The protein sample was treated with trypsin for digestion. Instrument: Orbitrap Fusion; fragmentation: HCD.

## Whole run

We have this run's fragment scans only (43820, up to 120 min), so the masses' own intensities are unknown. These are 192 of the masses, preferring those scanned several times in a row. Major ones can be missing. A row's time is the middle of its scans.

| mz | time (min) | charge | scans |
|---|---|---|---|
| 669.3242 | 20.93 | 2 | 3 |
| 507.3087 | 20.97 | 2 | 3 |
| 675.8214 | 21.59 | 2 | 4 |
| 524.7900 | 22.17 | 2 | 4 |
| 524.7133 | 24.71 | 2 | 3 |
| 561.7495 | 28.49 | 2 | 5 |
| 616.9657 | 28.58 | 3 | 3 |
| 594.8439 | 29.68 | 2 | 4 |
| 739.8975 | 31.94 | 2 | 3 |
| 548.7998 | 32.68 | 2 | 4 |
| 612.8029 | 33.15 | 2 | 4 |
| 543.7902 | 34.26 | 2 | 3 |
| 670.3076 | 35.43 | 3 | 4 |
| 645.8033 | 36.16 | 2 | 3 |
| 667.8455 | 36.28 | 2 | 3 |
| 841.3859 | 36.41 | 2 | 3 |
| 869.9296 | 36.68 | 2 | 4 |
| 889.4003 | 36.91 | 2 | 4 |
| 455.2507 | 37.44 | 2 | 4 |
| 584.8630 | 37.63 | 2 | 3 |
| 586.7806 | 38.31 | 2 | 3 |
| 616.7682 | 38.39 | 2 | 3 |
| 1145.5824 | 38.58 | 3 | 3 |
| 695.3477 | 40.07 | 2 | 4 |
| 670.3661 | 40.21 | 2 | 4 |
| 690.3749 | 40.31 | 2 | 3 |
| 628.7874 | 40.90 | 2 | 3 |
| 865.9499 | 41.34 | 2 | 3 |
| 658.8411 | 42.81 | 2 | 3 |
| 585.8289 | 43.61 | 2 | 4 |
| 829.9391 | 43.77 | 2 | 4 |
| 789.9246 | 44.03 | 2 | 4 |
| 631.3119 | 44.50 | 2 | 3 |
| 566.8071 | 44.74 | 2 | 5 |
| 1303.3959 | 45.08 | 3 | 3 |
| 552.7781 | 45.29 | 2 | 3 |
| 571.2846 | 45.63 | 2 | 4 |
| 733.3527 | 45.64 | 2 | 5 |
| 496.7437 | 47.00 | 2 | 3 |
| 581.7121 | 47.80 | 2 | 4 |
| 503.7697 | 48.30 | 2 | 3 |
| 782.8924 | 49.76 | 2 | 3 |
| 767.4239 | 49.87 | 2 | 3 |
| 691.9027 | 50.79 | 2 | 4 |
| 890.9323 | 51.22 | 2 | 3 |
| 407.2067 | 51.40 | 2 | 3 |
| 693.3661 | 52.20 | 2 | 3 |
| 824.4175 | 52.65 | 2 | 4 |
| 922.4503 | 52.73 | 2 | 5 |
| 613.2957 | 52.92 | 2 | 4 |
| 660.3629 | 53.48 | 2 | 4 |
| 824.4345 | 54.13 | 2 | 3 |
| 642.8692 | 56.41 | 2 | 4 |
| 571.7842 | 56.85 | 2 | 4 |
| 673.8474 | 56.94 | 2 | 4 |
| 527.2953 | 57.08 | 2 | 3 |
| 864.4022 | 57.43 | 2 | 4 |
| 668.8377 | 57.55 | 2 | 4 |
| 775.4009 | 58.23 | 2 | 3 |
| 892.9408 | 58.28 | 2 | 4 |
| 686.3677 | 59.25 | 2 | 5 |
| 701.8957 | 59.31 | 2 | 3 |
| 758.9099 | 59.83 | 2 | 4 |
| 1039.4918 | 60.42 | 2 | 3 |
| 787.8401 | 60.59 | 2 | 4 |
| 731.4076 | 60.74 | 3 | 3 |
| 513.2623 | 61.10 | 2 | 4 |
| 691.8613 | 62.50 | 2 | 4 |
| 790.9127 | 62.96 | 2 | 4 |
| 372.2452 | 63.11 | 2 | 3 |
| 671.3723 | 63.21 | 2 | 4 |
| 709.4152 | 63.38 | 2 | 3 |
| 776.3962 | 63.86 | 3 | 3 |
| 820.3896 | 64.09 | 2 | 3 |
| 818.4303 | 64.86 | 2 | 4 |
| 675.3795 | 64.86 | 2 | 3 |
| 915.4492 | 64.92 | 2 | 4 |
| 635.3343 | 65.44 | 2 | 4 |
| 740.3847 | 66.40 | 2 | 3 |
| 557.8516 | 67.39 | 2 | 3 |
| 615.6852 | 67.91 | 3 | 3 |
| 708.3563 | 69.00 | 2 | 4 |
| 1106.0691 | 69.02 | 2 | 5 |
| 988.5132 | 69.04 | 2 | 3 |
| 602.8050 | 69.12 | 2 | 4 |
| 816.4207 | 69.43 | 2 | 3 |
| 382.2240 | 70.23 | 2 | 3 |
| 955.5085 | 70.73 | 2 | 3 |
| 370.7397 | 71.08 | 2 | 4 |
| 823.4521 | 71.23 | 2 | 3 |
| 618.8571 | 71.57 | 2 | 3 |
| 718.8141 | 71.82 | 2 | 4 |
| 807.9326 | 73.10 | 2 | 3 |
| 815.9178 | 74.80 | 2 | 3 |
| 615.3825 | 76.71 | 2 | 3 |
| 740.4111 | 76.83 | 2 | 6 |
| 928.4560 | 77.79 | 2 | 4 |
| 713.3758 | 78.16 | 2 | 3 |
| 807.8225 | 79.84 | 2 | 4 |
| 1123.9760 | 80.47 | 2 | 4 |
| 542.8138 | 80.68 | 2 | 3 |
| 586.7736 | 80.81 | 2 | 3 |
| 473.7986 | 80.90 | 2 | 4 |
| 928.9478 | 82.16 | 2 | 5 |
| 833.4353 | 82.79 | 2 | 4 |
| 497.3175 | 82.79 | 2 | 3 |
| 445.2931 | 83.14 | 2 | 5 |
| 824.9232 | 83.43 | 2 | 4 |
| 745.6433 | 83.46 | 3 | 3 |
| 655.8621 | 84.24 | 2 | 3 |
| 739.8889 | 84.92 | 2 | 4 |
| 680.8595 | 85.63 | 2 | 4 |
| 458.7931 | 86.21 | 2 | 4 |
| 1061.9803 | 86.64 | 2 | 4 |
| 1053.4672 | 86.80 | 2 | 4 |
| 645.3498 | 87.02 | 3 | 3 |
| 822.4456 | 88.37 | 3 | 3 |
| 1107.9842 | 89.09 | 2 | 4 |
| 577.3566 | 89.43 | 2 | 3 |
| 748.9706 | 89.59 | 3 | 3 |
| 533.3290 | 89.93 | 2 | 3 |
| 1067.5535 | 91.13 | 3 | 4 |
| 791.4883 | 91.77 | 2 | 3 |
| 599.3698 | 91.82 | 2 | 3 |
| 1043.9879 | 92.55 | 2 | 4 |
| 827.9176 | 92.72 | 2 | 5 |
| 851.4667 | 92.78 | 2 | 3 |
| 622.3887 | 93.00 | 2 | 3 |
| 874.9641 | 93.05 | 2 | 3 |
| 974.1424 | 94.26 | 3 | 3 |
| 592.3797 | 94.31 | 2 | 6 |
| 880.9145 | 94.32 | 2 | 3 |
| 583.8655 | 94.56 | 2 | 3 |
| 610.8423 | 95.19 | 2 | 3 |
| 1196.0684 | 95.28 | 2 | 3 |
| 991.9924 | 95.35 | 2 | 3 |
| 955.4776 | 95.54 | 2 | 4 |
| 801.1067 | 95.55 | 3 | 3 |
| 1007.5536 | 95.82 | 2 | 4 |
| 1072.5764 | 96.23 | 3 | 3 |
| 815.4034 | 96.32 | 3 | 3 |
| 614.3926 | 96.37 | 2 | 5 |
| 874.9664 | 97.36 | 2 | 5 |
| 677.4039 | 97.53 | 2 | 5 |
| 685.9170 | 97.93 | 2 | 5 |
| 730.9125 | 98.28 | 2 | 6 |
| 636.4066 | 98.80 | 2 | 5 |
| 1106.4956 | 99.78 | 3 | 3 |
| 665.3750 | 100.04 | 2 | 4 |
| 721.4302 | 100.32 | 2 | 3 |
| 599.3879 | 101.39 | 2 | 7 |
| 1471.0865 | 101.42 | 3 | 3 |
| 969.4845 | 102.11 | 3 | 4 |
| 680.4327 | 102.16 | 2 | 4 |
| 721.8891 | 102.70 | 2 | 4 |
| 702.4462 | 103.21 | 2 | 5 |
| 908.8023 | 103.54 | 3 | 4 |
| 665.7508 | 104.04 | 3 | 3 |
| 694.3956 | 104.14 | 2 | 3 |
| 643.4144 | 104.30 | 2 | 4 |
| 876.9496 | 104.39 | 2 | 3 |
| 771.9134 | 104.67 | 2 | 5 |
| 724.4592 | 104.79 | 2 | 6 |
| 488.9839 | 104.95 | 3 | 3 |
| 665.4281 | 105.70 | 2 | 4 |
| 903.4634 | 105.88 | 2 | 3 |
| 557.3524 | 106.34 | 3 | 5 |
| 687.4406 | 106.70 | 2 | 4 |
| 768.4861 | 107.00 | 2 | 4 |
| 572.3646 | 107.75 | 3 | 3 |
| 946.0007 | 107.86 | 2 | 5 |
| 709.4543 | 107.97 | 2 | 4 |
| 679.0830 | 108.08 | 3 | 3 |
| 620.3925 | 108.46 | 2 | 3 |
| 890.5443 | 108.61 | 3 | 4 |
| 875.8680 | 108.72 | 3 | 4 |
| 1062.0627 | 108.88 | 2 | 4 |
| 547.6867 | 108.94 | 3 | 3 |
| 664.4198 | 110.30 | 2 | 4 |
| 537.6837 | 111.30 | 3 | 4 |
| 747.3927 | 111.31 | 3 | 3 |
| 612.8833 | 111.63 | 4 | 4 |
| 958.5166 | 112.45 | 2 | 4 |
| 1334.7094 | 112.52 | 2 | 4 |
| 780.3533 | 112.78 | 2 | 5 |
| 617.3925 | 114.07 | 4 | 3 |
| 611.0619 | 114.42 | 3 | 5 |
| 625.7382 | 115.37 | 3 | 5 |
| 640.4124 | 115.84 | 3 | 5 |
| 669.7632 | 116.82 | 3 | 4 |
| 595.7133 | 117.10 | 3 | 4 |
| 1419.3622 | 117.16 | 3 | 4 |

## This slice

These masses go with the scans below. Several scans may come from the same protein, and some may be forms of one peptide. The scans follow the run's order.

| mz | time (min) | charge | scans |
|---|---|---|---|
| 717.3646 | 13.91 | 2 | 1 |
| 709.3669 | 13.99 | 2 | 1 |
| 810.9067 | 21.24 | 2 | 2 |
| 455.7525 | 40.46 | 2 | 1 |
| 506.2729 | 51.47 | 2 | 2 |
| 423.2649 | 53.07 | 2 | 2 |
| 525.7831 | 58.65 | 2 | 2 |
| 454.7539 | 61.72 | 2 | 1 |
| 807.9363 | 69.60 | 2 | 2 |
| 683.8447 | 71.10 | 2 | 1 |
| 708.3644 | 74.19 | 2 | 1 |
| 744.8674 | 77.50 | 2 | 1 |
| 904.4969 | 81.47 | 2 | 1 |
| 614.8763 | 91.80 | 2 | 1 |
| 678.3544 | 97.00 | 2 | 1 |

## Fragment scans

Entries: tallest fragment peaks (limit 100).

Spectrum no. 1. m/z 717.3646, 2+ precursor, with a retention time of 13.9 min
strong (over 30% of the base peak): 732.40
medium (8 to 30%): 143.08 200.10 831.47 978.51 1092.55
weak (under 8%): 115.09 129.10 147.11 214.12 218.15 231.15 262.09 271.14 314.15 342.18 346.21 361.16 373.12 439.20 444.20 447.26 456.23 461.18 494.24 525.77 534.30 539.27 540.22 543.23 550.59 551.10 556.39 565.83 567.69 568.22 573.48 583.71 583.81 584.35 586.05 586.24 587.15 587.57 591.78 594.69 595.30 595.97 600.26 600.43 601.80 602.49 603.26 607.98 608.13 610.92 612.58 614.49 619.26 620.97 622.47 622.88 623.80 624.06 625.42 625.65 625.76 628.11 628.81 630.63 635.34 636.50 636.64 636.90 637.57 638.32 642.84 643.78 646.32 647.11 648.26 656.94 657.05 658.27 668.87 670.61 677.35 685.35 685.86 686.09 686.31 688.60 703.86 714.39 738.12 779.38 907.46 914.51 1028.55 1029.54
Interpretation: AAAQNM[Oxidation]VPTSTGAAK - high
Matched peaks:
  732.40 y8
  831.47 y9
  1092.55 y11
  200.10 internal AQ
  978.51 y10
  143.08 b2
  601.80 y12-H2O^2
  534.30 y6
  346.21 y4
  1028.55 y11-CH4SO
  214.12 b3
  603.26 b6
  586.24 b6-NH3
  262.09 internal NM[Oxidation]
  129.10 y1-H2O
  115.09 a2
  539.27 b6-CH4SO
  342.18 b4
  447.26 y5
  271.14 internal AAQ
  714.39 y8-H2O
  439.20 b5-NH3
  147.11 y1
  218.15 y2
  646.32 y13^2
  635.34 y7
  461.18 internal AQNM[Oxidation]
  361.16 internal NM[Oxidation]V
  456.23 b5
  314.15 internal AQN

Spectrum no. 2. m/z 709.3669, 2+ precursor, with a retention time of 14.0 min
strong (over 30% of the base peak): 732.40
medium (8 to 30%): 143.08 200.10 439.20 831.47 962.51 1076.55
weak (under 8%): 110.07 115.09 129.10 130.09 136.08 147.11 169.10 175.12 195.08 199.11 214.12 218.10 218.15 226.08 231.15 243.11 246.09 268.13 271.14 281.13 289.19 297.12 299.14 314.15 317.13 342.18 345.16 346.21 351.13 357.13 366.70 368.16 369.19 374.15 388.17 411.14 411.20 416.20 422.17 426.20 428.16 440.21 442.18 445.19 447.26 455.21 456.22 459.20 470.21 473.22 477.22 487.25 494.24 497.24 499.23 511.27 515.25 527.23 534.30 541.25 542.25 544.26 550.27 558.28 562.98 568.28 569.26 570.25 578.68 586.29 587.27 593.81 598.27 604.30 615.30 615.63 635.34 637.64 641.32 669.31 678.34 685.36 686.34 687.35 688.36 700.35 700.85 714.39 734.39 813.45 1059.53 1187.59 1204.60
Compared with scan 1, the neutral mass is about 16.00 Da lighter. The peaks in common include that scan's y1, y2, y4, y5, y6, y7, y8 and y9. Shifted by that mass: that scan's b6 to 587.27, y10 to 962.51, y11 to 1076.55.
Interpretation: AAAQNMVPTSTGAAK - high
Matched peaks:
  732.40 y8
  831.47 y9
  1076.55 y11
  143.08 b2
  200.10 internal AQ
  439.20 b5-NH3
  962.51 y10
  214.12 b3
  587.27 b6
  314.15 internal AQN
  534.30 y6
  570.25 b6-NH3
  346.21 y4
  593.81 y12-H2O^2
  129.10 y1-H2O
  115.09 a2
  447.26 y5
  342.18 b4
  246.09 internal NM
  515.25 internal PTSTGA
  243.11 internal QN
  345.16 internal NMV
  714.39 y8-H2O
  456.22 b5
  374.15 internal QNM
  147.11 y1
  445.19 internal AQNM
  669.31 b7-NH3
  635.34 y7
  218.15 y2
  700.85 precursor-NH3^2
  700.35 precursor-H2O^2
  271.14 internal AAQ
  686.34 b7
  1059.53 y11-NH3
  366.70 y8^2
  289.19 y3
  1187.59 y12-NH3
  1204.60 y12
  218.10 internal NM-CO
  473.22 internal QNMV
  569.26 b6-H2O
  130.09 y1-NH3
  199.11 internal PT
  813.45 y9-H2O

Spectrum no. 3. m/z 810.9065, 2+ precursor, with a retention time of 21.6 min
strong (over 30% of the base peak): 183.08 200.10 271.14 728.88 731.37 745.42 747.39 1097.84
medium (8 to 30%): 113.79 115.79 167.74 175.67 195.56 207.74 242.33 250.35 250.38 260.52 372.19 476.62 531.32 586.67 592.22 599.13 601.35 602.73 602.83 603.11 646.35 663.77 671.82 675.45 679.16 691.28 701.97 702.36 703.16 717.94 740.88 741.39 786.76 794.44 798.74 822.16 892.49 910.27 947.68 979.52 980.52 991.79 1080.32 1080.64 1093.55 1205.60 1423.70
Interpretation: AQAEQNSFVDAELAK - high
Matched peaks:
  200.10 b2
  183.08 b2-NH3
  745.42 y7
  271.14 b3
  892.49 y8
  531.32 y5
  980.52 y9 M+1
  646.35 y6
  1093.55 y10
  979.52 y9
  702.36 y13-H2O^2

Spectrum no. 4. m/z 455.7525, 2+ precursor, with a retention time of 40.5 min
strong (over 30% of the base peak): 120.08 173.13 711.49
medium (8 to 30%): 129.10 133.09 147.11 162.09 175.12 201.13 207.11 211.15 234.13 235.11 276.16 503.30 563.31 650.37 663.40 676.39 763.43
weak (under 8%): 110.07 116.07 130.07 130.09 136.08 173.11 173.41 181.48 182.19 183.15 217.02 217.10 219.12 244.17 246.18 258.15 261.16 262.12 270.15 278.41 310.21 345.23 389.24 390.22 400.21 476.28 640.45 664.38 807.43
Interpretation: FSISSLEK - high
Matched peaks:
  120.08 immonium F
  173.13 internal SI-CO
  763.43 y7
  563.31 y5
  676.39 y6
  207.11 a2
  201.13 internal SI
  129.10 y1-H2O
  235.11 b2
  147.11 y1
  276.16 y2
  476.28 y4
  217.10 b2-H2O
  258.15 y2-H2O
  389.24 y3
  130.09 y1-NH3

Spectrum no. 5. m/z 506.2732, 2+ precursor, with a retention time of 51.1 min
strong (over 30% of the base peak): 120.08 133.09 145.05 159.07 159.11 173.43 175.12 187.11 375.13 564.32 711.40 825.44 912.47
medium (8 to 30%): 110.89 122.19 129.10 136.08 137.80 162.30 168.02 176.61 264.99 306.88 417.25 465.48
Interpretation: VSNFFLER - high
Matched peaks:
  912.47 y7
  825.44 y6
  120.08 immonium F
  564.32 y4
  175.12 y1
  187.11 b2
  159.11 a2
  417.25 y3

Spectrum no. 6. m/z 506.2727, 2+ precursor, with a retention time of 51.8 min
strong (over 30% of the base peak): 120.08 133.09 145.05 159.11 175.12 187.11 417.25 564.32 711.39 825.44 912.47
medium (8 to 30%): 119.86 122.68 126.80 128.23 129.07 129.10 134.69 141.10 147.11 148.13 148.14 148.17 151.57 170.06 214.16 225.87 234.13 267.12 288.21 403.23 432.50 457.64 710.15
Same precursor as scan 5. Shared peaks include that scan's b2, y1, y3, y4, y6 and y7.
Interpretation: VSNFFLER - high
Matched peaks:
  912.47 y7
  564.32 y4
  825.44 y6
  711.39 y5
  175.12 y1
  417.25 y3
  120.08 immonium F
  159.11 a2
  187.11 b2

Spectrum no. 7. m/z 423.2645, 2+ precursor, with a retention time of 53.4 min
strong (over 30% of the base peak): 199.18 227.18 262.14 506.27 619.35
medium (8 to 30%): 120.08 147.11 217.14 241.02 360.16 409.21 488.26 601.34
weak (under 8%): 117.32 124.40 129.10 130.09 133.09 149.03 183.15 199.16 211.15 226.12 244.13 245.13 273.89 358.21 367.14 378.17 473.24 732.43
Interpretation: IIIPFDK - high
Matched peaks:
  506.27 y4
  199.18 a2
  619.35 y5
  227.18 b2
  262.14 y2
  360.16 internal PFD
  217.14 internal PF-CO
  409.21 y3
  147.11 y1
  120.08 immonium F
  601.34 y5-H2O
  488.26 y4-H2O
  732.43 y6
  129.10 y1-H2O
  211.15 internal IP
  473.24 internal IPFD
  245.13 internal PF
  244.13 y2-H2O
  358.21 y6-NH3^2
  183.15 internal IP-CO
  130.09 y1-NH3

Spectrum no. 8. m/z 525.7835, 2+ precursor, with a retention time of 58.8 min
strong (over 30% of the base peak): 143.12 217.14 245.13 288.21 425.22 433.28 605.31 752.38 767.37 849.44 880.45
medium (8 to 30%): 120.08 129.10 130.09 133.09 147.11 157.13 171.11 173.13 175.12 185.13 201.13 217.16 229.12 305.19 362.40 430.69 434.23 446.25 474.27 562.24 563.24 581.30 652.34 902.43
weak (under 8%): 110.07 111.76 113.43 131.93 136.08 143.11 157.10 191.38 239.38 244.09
Interpretation: GIIDAFETGK - high
Matched peaks:
  143.12 a2
  767.37 y7
  880.45 y8
  652.34 y6
  305.19 y3
  171.11 b2
  120.08 immonium F
  581.30 y5
  147.11 y1
  129.10 y1-H2O
  434.23 y4
  130.09 y1-NH3

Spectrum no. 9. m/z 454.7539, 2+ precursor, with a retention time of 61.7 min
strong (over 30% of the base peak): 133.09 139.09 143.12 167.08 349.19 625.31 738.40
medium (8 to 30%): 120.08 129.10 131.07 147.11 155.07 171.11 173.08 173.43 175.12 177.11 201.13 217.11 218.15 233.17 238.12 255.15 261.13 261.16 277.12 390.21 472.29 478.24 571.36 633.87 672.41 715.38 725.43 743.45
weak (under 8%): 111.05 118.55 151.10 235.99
Interpretation: GLLFEMAK - high
Matched peaks:
  143.12 a2
  625.31 y5
  738.40 y6
  349.19 y3
  478.24 y4
  120.08 immonium F
  233.17 internal LF-CO
  171.11 b2
  147.11 y1
  201.13 y2-NH3
  218.15 y2
  277.12 internal FE
  390.21 internal LFE
  261.16 internal LF
  129.10 y1-H2O

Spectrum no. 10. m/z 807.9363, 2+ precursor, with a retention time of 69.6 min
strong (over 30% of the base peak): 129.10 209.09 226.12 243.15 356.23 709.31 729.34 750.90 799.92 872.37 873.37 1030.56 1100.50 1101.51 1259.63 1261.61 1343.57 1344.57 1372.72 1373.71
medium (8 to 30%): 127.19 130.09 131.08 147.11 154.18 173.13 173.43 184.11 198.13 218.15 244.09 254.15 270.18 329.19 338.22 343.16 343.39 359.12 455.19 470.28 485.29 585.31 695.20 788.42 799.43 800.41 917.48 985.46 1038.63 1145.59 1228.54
Interpretation: KNLNLENWIDDIK - fairly high; or NKLNLENWIDDIK - very low
Matched peaks (best match):
  129.10 y1-H2O
  1373.71 y11 M+1
  226.12 b2-NH3
  1259.63 y10
  243.15 b2
  356.23 b3
  1372.72 y11
  799.92 precursor-NH3^2 M+1
  799.43 precursor-NH3^2
  1145.59 y9
  147.11 y1
  130.09 y1-NH3
  338.22 b3-H2O
  470.28 b4

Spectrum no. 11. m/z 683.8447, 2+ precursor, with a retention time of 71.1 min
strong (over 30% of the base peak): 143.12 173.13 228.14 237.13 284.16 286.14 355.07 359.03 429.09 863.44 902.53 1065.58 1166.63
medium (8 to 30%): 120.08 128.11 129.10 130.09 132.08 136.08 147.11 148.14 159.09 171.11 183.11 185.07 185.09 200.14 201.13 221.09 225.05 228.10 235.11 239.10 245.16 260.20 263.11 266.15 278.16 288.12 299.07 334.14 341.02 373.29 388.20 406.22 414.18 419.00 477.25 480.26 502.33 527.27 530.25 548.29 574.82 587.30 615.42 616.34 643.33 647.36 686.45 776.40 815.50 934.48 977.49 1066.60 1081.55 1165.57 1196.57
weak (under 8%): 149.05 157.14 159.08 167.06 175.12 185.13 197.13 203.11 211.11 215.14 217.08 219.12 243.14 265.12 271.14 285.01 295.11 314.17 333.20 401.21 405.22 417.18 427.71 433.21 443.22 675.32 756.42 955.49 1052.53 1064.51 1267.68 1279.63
Interpretation: AVDFASEVAAQMK - high
Matched peaks:
  143.12 a2
  863.44 y8
  286.14 b3
  934.48 y9
  147.11 y1
  171.11 b2
  1196.57 y11
  548.29 y5
  120.08 immonium F
  129.10 y1-H2O
  647.36 y6
  477.25 y4
  130.09 y1-NH3
  334.14 internal DFA
  776.40 y7
  1081.55 y10
  406.22 y3
  278.16 y2
  288.12 internal ASE
  388.20 y3-H2O
  271.14 internal AAQ
  433.21 b4
  1064.51 y10-NH3

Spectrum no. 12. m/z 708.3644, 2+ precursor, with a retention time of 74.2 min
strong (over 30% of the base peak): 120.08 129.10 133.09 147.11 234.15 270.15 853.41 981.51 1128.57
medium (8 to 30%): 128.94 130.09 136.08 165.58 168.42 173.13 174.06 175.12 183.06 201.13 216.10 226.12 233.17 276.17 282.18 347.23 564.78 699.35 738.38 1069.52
Interpretation: SSIFKDFEDLSK - high
Matched peaks:
  270.15 b3-H2O
  129.10 y1-H2O
  853.41 y7
  981.51 y8
  1128.57 y9
  234.15 y2
  147.11 y1
  120.08 immonium F
  173.13 internal SI-CO
  201.13 internal SI
  564.78 y9^2
  699.35 precursor-H2O^2
  276.17 internal FK
  347.23 y3
  130.09 y1-NH3
  738.38 y6

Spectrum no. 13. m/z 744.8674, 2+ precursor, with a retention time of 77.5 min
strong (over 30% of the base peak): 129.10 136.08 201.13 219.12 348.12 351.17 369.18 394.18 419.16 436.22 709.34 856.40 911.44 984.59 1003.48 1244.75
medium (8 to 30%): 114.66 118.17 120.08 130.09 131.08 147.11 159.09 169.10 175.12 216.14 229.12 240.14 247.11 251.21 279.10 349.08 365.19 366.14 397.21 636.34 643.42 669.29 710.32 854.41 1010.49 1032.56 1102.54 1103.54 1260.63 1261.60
Interpretation: EVGTVFFGENFSR - high
Matched peaks:
  1003.48 y8
  856.40 y7
  201.13 a2
  709.34 y6
  369.18 b4-H2O
  229.12 b2
  1103.54 y9 M+1
  1102.54 y9
  175.12 y1
  120.08 immonium F

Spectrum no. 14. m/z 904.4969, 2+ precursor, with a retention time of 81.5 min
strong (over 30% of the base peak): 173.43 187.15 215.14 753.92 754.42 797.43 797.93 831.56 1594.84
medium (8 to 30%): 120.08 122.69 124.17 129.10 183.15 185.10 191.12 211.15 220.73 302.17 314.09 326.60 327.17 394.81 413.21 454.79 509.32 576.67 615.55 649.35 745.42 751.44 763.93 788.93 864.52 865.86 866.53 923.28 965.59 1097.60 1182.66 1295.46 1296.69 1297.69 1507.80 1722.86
Interpretation: TISPLDSETIIESFKK - fairly high
Matched peaks:
  797.93 y14^2 M+1
  754.42 y13^2 M+1
  187.15 a2
  753.92 y13^2
  797.43 y14^2
  215.14 b2
  1297.69 y11 M+1
  788.93 y14-NH3^2
  302.17 b3
  129.10 y1-H2O
  745.42 y13-NH3^2
  1296.69 y11
  509.32 y4
  751.44 y6
  864.52 y7
  965.59 y8
  413.21 internal SPLD
  120.08 immonium F

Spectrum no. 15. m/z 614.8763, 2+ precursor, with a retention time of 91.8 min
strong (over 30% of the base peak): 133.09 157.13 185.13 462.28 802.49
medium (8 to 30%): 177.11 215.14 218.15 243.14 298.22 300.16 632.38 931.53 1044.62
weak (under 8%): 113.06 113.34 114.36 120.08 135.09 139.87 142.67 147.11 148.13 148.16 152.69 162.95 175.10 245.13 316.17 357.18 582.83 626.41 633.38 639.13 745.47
Interpretation: ALLEGIGIPFAK - high
Matched peaks:
  462.28 y4
  185.13 b2
  157.13 a2
  802.49 y8
  632.38 y6
  931.53 y9
  243.14 internal LE
  215.14 internal LE-CO
  1044.62 y10
  218.15 y2
  298.22 b3
  300.16 internal LEG
  745.47 y7
  316.17 internal PFA
  245.13 internal PF
  147.11 y1
  357.18 internal EGIG
  120.08 immonium F

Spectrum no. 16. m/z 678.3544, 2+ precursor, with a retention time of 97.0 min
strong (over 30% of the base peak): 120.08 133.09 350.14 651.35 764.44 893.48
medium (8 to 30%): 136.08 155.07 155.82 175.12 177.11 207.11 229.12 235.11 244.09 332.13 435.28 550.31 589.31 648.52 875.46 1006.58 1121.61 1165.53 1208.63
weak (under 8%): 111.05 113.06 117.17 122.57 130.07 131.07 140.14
Interpretation: FSDLEITDFIR - high
Matched peaks:
  120.08 immonium F
  764.44 y6
  651.35 y5
  350.14 b3
  893.48 y7
  207.11 a2
  1121.61 y9
  1006.58 y8
  235.11 b2
  435.28 y3
  1208.63 y10
  175.12 y1
  332.13 b3-H2O
  550.31 y4
  229.12 internal DL

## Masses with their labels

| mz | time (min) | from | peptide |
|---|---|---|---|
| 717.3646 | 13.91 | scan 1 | AAAQNM[Oxidation]VPTSTGAAK |
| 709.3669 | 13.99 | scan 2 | AAAQNMVPTSTGAAK |
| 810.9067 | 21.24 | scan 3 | AQAEQNSFVDAELAK |
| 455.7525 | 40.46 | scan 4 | FSISSLEK |
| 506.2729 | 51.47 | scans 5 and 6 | VSNFFLER |
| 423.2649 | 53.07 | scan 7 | IIIPFDK |
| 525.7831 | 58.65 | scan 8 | GIIDAFETGK |
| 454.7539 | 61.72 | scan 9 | GLLFEMAK |
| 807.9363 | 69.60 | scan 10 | KNLNLENWIDDIK |
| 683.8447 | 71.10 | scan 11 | AVDFASEVAAQMK |
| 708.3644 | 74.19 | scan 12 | SSIFKDFEDLSK |
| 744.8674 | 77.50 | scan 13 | EVGTVFFGENFSR |
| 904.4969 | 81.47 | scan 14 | TISPLDSETIIESFKK |
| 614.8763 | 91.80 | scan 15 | ALLEGIGIPFAK |
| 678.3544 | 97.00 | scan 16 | FSDLEITDFIR |